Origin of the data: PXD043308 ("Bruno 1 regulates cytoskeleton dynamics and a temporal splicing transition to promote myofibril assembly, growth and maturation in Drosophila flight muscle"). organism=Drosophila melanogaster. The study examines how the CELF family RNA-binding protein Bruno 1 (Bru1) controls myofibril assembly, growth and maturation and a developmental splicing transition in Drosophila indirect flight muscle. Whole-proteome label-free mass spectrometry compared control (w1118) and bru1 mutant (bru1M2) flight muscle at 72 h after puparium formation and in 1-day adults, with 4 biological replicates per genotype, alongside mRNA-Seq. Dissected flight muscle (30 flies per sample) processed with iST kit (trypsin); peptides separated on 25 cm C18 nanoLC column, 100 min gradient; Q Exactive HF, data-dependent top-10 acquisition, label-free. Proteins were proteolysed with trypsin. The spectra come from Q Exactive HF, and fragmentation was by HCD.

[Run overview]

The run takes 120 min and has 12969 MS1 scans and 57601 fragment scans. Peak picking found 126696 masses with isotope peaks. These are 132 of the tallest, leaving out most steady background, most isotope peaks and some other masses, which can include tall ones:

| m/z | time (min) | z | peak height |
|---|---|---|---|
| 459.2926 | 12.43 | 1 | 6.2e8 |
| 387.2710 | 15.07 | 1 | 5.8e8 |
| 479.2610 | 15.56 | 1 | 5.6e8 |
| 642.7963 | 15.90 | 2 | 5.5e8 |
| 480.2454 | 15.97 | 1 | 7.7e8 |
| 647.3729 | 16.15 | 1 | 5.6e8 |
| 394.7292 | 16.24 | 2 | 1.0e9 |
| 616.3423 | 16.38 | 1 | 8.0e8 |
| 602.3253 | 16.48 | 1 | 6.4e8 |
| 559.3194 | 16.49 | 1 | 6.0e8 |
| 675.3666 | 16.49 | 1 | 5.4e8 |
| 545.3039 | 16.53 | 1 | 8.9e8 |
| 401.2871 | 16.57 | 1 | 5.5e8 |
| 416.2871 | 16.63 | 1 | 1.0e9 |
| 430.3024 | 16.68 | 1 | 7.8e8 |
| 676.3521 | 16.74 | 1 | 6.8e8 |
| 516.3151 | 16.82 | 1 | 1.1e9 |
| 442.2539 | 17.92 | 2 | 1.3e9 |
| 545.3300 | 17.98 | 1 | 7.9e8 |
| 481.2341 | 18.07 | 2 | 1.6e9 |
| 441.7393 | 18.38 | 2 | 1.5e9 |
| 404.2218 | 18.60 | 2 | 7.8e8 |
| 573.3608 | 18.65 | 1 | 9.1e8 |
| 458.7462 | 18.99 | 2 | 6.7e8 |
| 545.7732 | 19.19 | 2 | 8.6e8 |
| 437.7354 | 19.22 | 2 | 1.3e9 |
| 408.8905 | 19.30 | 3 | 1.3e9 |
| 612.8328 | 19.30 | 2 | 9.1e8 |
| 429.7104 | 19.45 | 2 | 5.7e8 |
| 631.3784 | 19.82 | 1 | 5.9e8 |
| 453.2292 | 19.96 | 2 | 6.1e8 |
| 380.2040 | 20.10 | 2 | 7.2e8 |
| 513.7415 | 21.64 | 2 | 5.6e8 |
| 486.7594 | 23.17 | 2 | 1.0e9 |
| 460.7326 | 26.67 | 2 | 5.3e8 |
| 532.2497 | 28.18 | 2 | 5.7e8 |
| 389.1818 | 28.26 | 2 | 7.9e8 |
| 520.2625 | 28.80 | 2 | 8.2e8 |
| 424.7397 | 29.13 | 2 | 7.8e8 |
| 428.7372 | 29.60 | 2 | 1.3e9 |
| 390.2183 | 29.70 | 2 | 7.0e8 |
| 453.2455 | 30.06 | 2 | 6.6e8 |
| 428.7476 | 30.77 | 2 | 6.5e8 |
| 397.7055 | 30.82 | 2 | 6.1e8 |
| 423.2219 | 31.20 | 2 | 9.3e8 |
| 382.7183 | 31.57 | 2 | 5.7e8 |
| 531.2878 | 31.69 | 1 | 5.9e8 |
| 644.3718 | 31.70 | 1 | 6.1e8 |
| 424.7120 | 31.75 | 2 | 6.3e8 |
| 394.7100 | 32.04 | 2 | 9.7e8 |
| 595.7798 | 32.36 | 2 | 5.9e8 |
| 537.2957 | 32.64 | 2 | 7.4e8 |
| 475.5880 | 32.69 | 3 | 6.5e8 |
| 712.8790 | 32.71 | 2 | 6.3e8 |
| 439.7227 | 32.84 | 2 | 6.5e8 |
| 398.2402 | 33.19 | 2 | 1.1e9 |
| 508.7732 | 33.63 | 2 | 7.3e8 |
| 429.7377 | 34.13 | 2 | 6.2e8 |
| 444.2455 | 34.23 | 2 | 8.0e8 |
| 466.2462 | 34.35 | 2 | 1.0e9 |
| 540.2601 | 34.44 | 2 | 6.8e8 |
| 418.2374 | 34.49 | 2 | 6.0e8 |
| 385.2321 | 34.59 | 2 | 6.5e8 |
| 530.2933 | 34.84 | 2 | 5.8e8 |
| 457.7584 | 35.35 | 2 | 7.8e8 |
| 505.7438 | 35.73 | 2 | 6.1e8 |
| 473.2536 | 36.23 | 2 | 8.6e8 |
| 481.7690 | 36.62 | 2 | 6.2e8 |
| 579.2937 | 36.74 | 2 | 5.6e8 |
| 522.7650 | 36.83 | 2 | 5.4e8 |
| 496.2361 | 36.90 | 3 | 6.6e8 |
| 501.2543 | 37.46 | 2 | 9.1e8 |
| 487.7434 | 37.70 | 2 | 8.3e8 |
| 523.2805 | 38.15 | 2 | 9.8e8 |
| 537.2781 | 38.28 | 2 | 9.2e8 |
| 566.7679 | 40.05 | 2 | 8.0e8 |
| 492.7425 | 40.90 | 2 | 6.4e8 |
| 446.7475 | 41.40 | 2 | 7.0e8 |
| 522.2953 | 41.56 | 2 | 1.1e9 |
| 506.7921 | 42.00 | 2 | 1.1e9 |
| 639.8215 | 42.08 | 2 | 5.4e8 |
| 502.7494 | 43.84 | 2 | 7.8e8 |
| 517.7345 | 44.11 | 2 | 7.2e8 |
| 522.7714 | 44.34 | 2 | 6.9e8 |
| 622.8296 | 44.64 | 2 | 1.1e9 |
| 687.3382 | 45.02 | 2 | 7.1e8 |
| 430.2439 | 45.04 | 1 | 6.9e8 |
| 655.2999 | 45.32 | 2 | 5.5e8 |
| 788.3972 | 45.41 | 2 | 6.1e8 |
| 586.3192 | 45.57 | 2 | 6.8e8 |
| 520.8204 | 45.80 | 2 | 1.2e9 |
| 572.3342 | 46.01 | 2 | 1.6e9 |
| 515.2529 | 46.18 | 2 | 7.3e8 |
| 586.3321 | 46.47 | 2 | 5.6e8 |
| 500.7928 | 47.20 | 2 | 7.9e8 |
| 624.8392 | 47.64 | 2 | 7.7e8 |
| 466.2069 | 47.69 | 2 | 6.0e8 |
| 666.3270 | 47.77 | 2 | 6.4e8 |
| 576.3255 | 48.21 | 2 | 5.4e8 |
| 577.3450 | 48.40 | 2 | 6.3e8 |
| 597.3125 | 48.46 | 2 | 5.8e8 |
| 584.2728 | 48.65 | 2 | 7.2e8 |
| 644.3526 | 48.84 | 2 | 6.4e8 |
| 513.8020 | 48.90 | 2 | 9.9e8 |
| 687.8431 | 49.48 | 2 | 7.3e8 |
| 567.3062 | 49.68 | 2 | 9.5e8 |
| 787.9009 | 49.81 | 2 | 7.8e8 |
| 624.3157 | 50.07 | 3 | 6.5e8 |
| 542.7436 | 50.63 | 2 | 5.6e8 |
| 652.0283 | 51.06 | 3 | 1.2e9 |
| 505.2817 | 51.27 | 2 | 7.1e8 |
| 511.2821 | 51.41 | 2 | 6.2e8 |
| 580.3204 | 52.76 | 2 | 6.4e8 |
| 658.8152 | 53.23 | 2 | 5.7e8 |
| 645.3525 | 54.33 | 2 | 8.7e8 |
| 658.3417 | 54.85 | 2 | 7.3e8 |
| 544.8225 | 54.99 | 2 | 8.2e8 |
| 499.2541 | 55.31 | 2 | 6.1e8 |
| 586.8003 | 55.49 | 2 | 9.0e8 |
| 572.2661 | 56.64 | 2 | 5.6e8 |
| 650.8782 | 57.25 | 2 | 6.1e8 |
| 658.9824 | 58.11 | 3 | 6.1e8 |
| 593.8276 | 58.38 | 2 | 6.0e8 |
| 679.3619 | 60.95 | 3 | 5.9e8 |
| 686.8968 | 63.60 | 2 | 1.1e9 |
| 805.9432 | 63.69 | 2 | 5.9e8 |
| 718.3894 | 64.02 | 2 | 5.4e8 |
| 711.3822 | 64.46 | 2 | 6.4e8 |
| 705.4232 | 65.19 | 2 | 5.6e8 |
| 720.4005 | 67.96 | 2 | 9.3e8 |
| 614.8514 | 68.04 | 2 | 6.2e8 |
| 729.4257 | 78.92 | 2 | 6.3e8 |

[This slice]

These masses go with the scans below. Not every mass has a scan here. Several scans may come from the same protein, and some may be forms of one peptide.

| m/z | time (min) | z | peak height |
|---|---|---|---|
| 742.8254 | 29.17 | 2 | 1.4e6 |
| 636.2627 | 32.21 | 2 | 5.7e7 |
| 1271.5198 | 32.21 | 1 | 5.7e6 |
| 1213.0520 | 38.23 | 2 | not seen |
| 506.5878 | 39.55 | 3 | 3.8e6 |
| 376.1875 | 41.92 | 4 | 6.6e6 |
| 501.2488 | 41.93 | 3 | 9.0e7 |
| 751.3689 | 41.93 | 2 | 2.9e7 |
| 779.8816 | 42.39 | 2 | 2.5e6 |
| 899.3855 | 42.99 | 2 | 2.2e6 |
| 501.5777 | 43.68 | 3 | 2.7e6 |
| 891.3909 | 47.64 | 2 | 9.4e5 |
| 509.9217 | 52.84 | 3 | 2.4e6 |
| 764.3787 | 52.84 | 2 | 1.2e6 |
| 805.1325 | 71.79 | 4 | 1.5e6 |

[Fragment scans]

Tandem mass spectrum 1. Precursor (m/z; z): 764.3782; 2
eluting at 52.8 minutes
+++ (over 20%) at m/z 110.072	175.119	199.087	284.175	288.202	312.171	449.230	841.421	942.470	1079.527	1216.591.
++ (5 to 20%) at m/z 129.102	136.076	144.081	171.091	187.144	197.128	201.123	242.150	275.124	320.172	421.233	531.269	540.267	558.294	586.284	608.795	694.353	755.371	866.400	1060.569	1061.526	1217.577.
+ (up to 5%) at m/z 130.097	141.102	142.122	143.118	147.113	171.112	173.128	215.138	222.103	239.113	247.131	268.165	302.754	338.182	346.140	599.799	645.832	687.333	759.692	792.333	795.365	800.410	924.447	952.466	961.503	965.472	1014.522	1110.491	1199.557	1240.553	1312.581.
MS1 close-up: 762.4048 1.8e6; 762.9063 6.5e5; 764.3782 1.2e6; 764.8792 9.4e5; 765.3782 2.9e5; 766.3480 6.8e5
What each peak is: y8+ at 1079.527; imm. H at 110.072; y7+ at 942.470; b3+ at 449.230; y9+ at 1216.591; y2+ at 288.202; y6+ at 841.421; b2+ at 312.171; a2+ at 284.175; y1+ at 175.119; y9++ at 608.795; y8-H2O+ at 1061.526; internal-HH at 275.124; imm. Y at 136.076; y8++ at 540.267; y5+ at 694.353; a3+ at 421.233; a4+ at 558.294; prec-H2O++ at 755.371; b4+ at 586.284; y9-H2O++ at 599.799; y7-H2O+ at 924.447; internal-HH-CO at 247.131; y9-NH3+ at 1199.557; internal-HT at 239.113; b9+ at 1240.553; b5+ at 687.333
Likeliest peptide: [Delta:H(2)C(2)]-VWHHTFYNELR
Probability: 85%

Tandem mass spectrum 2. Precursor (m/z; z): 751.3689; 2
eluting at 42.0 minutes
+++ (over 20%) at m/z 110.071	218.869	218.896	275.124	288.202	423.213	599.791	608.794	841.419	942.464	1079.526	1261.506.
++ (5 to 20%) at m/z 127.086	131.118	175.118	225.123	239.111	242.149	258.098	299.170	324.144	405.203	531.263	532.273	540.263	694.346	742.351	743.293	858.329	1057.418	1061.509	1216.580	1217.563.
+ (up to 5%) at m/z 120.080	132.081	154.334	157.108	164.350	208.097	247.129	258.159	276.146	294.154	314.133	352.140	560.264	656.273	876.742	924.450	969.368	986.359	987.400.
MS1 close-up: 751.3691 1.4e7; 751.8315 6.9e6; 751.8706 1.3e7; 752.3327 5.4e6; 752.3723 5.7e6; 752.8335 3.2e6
Against scan 1, the neutral mass is about 26.02 Da lighter. Recurring here: that scan's y2+, y5+, y6+, y7+, y8+, y8++, y9+ and y9++. Shifted by that mass: scan 1's b3+ to 423.213, b4+ to 560.264.
What each peak is: y8+ at 1079.526; y7+ at 942.464; imm. H at 110.071; b3+ at 423.213; internal-HH at 275.124; y2+ at 288.202; y9++ at 608.794; y6+ at 841.419; y9-H2O++ at 599.791; y8-H2O++ at 531.263; y9+ at 1216.580; y8++ at 540.263; y5+ at 694.346; y8-H2O+ at 1061.509; internal-WH at 324.144; y1+ at 175.118; a4+ at 532.273; prec-H2O++ at 742.351; b3-H2O+ at 405.203; internal-HT at 239.111; y7-H2O+ at 924.450; a2+ at 258.159; imm. F at 120.080; internal-HH-CO at 247.129; b4+ at 560.264; y1-H2O+ at 157.108
Likeliest peptide: VWHHTFYNELR
Probability: 99%
Further peaks fit a co-eluting peptide: LQGFAQDSGC[Carbamidomethyl]EYK [z=2] - b2+ at 242.149; b3+ at 299.170; y5+ at 656.273; y7+ at 858.329; y9+ at 1057.418; y11+ at 1261.506

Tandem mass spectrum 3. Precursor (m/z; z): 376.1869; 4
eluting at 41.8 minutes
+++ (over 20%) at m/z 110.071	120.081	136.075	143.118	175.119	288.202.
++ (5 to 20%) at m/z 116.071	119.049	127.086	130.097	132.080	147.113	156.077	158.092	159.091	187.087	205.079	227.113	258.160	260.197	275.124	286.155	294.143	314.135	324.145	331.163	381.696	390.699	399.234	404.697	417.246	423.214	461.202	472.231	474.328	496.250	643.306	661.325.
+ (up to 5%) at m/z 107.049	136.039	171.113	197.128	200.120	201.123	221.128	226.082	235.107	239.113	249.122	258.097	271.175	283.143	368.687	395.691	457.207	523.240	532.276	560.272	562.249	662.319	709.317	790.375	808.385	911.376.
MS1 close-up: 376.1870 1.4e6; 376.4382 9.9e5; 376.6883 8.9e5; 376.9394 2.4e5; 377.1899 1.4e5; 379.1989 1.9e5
Same neutral mass as scan 2, at another charge and at about the same time. Shared peaks include that scan's b3+, b4+, y1+ and y2+.
What each peak is: y1+ at 175.119; imm. Y at 136.075; y2+ at 288.202; imm. F at 120.081; imm. H at 110.071; internal-HH at 275.124; y1-NH3+ at 158.092; imm. W at 159.091; a2+ at 258.160; y3+ at 417.246; internal-WH at 324.145; b3+ at 423.214; b5+ at 661.325; y3-H2O+ at 399.234; b6++ at 404.697; b5++ at 331.163; b5-H2O+ at 643.306; internal-WHH at 461.202; b2+ at 286.155; b6-H2O+ at 790.375; y2-NH3+ at 271.175; b6+ at 808.385; internal-TF-CO at 221.128; a4+ at 532.276; internal-HT at 239.113; internal-TF at 249.122; y3-H2O++ at 200.120; b4+ at 560.272; internal-WHHT at 562.249; b6-H2O++ at 395.691; internal-HHTF at 523.240
Likeliest peptide: VWHHTFYNELR
Probability: 90%

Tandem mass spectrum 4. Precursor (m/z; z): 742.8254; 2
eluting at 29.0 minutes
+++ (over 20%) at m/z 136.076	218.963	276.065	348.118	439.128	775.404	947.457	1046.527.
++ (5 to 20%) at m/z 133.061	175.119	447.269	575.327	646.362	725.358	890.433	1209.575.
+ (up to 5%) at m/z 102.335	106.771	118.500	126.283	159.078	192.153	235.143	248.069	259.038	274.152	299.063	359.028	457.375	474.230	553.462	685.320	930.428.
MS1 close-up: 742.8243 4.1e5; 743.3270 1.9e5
What each peak is: y8+ at 947.457; b2+ at 276.065; imm. Y at 136.076; y9+ at 1046.527; b3+ at 439.128; y6+ at 775.404; y10+ at 1209.575; y5+ at 646.362; y7+ at 890.433; y4+ at 575.327; y3+ at 447.269; y1+ at 175.119; a2+ at 248.069; y8-NH3+ at 930.428; y11++ at 685.320; y8++ at 474.230
Likeliest peptide: DC[Carbamidomethyl]YVGDEAQSK[Carbamidomethyl]R
Probability: 75%

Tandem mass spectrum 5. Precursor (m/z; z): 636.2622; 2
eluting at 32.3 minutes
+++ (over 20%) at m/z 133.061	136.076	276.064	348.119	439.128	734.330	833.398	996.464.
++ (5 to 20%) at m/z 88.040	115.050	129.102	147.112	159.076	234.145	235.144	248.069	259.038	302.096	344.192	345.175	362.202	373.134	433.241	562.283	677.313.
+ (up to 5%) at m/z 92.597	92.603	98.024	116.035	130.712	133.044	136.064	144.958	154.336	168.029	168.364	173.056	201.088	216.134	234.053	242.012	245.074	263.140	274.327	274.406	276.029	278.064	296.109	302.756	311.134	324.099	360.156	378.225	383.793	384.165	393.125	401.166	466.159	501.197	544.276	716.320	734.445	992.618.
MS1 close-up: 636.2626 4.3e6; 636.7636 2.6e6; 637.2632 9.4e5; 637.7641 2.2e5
What each peak is: b2+ at 276.064; y7+ at 734.330; imm. Y at 136.076; y8+ at 833.398; y9+ at 996.464; b3+ at 439.128; a2+ at 248.069; y4+ at 433.241; y5+ at 562.283; y2+ at 234.145; y3-NH3+ at 345.175; y3+ at 362.202; y6+ at 677.313; y3-H2O+ at 344.192; internal-GDEA at 373.134; internal-YV-CO at 235.144; a1+ at 88.040; y1-H2O+ at 129.102; internal-GDE at 302.096; y1+ at 147.112; internal-C[Carbamidomethyl]Y-CO at 296.109; y7-H2O+ at 716.320; internal-GD at 173.056; y5-H2O+ at 544.276; internal-VGDE at 401.166; internal-YV at 263.140; internal-EA at 201.088; internal-C[Carbamidomethyl]Y at 324.099; y2-H2O+ at 216.134; internal-DE at 245.074; imm. C(cam) at 133.044
Likeliest peptide: DC[Carbamidomethyl]YVGDEAQSK
Probability: 99%

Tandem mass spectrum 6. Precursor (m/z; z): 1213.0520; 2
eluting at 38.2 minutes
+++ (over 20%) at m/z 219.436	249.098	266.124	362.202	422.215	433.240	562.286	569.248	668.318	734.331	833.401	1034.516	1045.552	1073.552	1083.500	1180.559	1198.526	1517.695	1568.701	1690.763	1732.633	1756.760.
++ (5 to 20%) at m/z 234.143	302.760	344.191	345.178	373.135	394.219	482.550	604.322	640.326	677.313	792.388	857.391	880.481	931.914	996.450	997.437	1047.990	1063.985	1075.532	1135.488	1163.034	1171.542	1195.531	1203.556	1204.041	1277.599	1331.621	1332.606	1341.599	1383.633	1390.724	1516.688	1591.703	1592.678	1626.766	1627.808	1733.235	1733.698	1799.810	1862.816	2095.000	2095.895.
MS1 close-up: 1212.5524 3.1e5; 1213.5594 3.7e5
What each peak is: y7+ at 734.331; y5+ at 562.286; b2+ at 266.124; b4+ at 422.215; y4+ at 433.240; b2-NH3+ at 249.098; y8+ at 833.401; b15+ at 1690.763; y3+ at 362.202; y3-NH3+ at 345.178; a4+ at 394.219; y9+ at 996.450; prec-NH3++ at 1204.041; y2+ at 234.143; y6+ at 677.313; b17+ at 1862.816; prec-H2O++ at 1203.556; b14+ at 1591.703; y3-H2O+ at 344.191; internal-GDEA at 373.135; b17++ at 931.914; y21-NH3++ at 1135.488
Likeliest peptide: HQGVMVGMGQKDC[Carbamidomethyl]YVGDEAQSK selected as M+1
Probability: 90%

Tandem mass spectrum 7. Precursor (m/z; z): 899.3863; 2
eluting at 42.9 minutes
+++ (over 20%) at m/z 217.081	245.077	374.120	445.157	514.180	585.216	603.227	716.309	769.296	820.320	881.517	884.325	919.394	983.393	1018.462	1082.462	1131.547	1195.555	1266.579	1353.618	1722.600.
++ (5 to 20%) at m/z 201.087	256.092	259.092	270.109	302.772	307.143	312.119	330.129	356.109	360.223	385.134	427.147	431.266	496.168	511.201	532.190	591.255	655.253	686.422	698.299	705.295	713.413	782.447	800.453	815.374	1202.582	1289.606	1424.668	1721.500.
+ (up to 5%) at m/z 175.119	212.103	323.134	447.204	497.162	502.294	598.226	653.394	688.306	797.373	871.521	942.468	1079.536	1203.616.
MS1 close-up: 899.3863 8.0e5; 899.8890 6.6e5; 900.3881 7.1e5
What each peak is: y9+ at 983.393; y10+ at 1082.462; y8+ at 884.325; y9-CH4SO+ at 919.394; b2+ at 245.077; b3+ at 374.120; y11+ at 1195.555; y10-CH4SO+ at 1018.462; y7+ at 769.296; b6-H2O+ at 585.216; y11-CH4SO+ at 1131.547; b5-H2O+ at 514.180; b4+ at 445.157; y8-CH4SO+ at 820.320; a2+ at 217.081; y13+ at 1353.618; b7+ at 716.309; y12+ at 1266.579; b6+ at 603.227; y7-CH4SO+ at 705.295; y2+ at 307.143; y6+ at 655.253; internal-EEA at 330.129; y4+ at 511.201; b7-H2O+ at 698.299; y12-CH4SO+ at 1202.582; y6-CH4SO+ at 591.255; internal-EE at 259.092; b8+ at 815.374; internal-EA at 201.087; b5+ at 532.190; b4-H2O+ at 427.147; b3-H2O+ at 356.109; internal-EEA-H2O at 312.119; y5+ at 598.226; y4-CH4SO+ at 447.204; b8-H2O+ at 797.373
Likeliest peptide: DEEASALVVDNGSGM[Oxidation]C[Carbamidomethyl]K
Probability: 99%

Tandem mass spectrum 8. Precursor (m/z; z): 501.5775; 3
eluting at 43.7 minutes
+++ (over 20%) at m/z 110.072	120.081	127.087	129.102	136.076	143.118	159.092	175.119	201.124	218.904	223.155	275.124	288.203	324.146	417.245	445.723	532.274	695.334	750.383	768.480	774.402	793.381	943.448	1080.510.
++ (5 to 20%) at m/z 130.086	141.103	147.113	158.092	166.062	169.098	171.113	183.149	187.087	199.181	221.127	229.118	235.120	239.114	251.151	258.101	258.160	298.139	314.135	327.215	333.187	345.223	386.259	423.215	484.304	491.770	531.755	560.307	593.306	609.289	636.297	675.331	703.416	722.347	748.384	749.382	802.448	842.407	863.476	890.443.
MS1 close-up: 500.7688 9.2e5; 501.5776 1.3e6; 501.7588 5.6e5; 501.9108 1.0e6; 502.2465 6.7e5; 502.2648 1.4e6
Relative to scan 2, this peptide measures about 0.99 Da heavier. The peaks in common include that scan's b3+, y1+ and y2+. Moved by the same mass, divided by the ion's charge: that scan's y5+ to 695.334, y6+ to 842.407, y7+ to 943.448, y8+ to 1080.510, y9++ to 609.289.
What each peak is: imm. H at 110.072; y1+ at 175.119; imm. Y at 136.076; y4+ at 532.274; y3+ at 417.245; y2+ at 288.203; imm. F at 120.081; y5+ at 695.334; y7+ at 943.448; imm. W at 159.092; y8+ at 1080.510; a2+ at 258.160; y6+ at 842.407; y8-H2O++ at 531.755; b3+ at 423.215; y9++ at 609.289; y1-NH3+ at 158.092
Likeliest peptide: VWHHTFYN[Deamidated]ELR
Probability: 99%

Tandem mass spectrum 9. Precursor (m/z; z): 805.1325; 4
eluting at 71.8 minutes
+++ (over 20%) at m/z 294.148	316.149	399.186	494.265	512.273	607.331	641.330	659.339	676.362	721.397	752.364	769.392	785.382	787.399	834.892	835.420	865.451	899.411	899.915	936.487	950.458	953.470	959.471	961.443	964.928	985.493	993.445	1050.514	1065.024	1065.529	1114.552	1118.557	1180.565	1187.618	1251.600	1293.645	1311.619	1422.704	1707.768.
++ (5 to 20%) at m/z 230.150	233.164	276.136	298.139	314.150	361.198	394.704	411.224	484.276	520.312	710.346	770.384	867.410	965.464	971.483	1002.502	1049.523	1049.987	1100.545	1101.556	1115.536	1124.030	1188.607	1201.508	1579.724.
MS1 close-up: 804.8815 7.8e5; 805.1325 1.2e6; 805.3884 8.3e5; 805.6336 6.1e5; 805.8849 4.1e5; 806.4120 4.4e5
What each peak is: b7+ at 787.399; y17++ at 993.445; b5+ at 512.273; y17-CH4SO++ at 961.443; b9-H2O+ at 953.470; b6+ at 659.339; y2+ at 294.148; y4+ at 494.265; y10+ at 1251.600; b7-H2O+ at 769.392; b4+ at 399.186; y15++ iso1 at 899.915; b10+ at 1118.557; y9+ at 1114.552; y6+ at 785.382; b6-H2O+ at 641.330; y8+ at 985.493; y15++ at 899.411; y14++ at 834.892; y16++ at 964.928; internal-PEA at 298.139; b9+ at 971.483; y2-H2O+ at 276.136; b10-H2O+ iso1 at 1101.556; b8-NH3+ at 867.410; internal-PEAL at 411.224; b7-NH3+ at 770.384; y2-CH4SO+ at 230.150; b10-H2O+ at 1100.545; a5+ at 484.276; y18++ at 1049.987
Likeliest peptide: TPEALFQPSFLGMESC[Carbamidomethyl]GIHETVYQSIM[Oxidation]K selected as M+1
Probability: 95%

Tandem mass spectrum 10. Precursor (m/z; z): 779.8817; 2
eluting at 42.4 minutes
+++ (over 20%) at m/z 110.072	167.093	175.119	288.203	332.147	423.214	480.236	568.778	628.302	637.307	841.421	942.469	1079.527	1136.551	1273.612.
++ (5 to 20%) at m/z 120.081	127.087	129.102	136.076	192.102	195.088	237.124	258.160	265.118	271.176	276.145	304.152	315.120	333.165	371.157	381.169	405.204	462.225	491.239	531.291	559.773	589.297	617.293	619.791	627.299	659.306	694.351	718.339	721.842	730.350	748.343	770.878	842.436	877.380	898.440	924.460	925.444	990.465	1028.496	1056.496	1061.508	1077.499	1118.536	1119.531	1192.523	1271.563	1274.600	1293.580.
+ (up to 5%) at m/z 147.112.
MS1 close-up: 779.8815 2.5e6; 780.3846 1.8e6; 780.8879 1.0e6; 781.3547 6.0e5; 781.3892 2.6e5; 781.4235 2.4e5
Against scan 2, this peptide measures about 57.03 Da heavier. Shared peaks include that scan's b3+, y1+, y2+, y5+, y6+ and y7+. Moved by the same mass, divided by the ion's charge: scan 2's b4+ to 617.293, y8+ to 1136.551, y8++ to 568.778, y9+ to 1273.612, y9++ to 637.307.
What each peak is: y7+ at 942.469; y9++ at 637.307; y8+ at 1136.551; imm. H at 110.072; y2+ at 288.203; y6+ at 841.421; b3+ at 423.214; internal-HH[Carbamidomethyl] at 332.147; y1+ at 175.119; y9-H2O++ at 628.302; y8++ at 568.778; y9+ at 1273.612; prec-H2O++ at 770.878; y10++ at 730.350; y8-H2O++ at 559.773; y5+ at 694.351; a4+ at 589.297; y7-H2O+ at 924.460; imm. Y at 136.076; b4+ at 617.293; y8-NH3+ at 1119.531; y4+ at 531.291; internal-HH[Carbamidomethyl]-CO at 304.152; b9+ at 1271.563; y8-H2O+ at 1118.536; b5+ at 718.339; a2+ at 258.160; y2-NH3+ at 271.176; imm. F at 120.081; y10-NH3++ at 721.842; y7-NH3+ at 925.444; b3-H2O+ at 405.204
Likeliest peptide: VWHH[Carbamidomethyl]TFYNELR
Probability: 75%

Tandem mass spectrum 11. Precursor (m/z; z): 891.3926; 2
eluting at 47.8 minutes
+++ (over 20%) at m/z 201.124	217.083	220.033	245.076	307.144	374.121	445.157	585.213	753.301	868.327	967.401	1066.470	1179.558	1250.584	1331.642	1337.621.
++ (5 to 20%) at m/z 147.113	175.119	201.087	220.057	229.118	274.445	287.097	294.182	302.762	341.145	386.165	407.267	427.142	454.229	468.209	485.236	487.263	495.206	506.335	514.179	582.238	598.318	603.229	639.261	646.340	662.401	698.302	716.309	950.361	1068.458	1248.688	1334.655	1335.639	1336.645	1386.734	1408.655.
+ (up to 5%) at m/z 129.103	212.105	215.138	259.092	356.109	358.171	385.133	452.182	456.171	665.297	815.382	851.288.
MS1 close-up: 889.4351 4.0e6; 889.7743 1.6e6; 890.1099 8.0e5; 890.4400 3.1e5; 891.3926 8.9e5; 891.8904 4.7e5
Relative to scan 7, this peptide measures about 15.99 Da lighter. The peaks in common include scan 7's b2+, b3+, b4+, b6+, b7+, b8+ and y2+. Moved by the same mass: that scan's y4+ to 495.206, y5+ to 582.238, y6+ to 639.261, y7+ to 753.301, y8+ to 868.327.
What each peak is: y9+ at 967.401; y10+ at 1066.470; y8+ at 868.327; y11+ at 1179.558; b2+ at 245.076; b3+ at 374.121; y7+ at 753.301; y13+ at 1337.621; y2+ at 307.144; b6-H2O+ at 585.213; a2+ at 217.083; y12+ at 1250.584; b4+ at 445.157; b5-H2O+ at 514.179; b6+ at 603.229; y4+ at 495.206; y6+ at 639.261; internal-VDNG at 386.165; b7+ at 716.309; b7-H2O+ at 698.302; y5+ at 582.238; y1+ at 147.113; internal-DNG at 287.097; y9-NH3+ at 950.361; b4-H2O+ at 427.142; y14+ at 1408.655; internal-EA at 201.087; b8+ at 815.382; internal-EE at 259.092; b3-H2O+ at 356.109; y1-H2O+ at 129.103
Likeliest peptide: DEEASALVVDNGSGMC[Carbamidomethyl]K
Probability: 99%

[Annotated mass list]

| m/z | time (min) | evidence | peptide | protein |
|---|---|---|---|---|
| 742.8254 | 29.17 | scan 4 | DC[Carbamidomethyl]YVGDEAQSK[Carbamidomethyl]R (uncertain) | Act79B, if the peptide is right |
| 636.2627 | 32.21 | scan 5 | DC[Carbamidomethyl]YVGDEAQSK | Act79B |
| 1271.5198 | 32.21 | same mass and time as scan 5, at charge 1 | DC[Carbamidomethyl]YVGDEAQSK | Act79B |
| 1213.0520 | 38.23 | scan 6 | HQGVMVGMGQKDC[Carbamidomethyl]YVGDEAQSK selected as M+1 | Act79B |
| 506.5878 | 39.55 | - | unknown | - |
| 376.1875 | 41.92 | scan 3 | VWHHTFYNELR | Act79B |
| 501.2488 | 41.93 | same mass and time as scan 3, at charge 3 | VWHHTFYNELR | Act79B |
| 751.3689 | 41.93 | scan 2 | VWHHTFYNELR | Act79B |
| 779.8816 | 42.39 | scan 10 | VWHH[Carbamidomethyl]TFYNELR (uncertain) | Act79B, if the peptide is right |
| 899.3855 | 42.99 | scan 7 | DEEASALVVDNGSGM[Oxidation]C[Carbamidomethyl]K | Act79B |
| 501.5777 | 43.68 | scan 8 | VWHHTFYN[Deamidated]ELR | Act79B |
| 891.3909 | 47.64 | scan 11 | DEEASALVVDNGSGMC[Carbamidomethyl]K | Act79B |
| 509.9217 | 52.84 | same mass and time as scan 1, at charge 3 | [Delta:H(2)C(2)]-VWHHTFYNELR | Act79B |
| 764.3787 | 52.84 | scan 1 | [Delta:H(2)C(2)]-VWHHTFYNELR | Act79B |
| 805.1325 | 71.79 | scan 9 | TPEALFQPSFLGMESC[Carbamidomethyl]GIHETVYQSIM[Oxidation]K selected as M+1 | Act79B |

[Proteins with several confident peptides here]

- Scans 1, 2, 3, 5, 6, 7, 8, 9 and 11: 5 peptides of Actin, larval muscle (Act79B, P02574). These scans cover residues 3-19, 41-62, 86-96 and 258-285 of its 376 residues. Scans 4 and 10 may belong here too.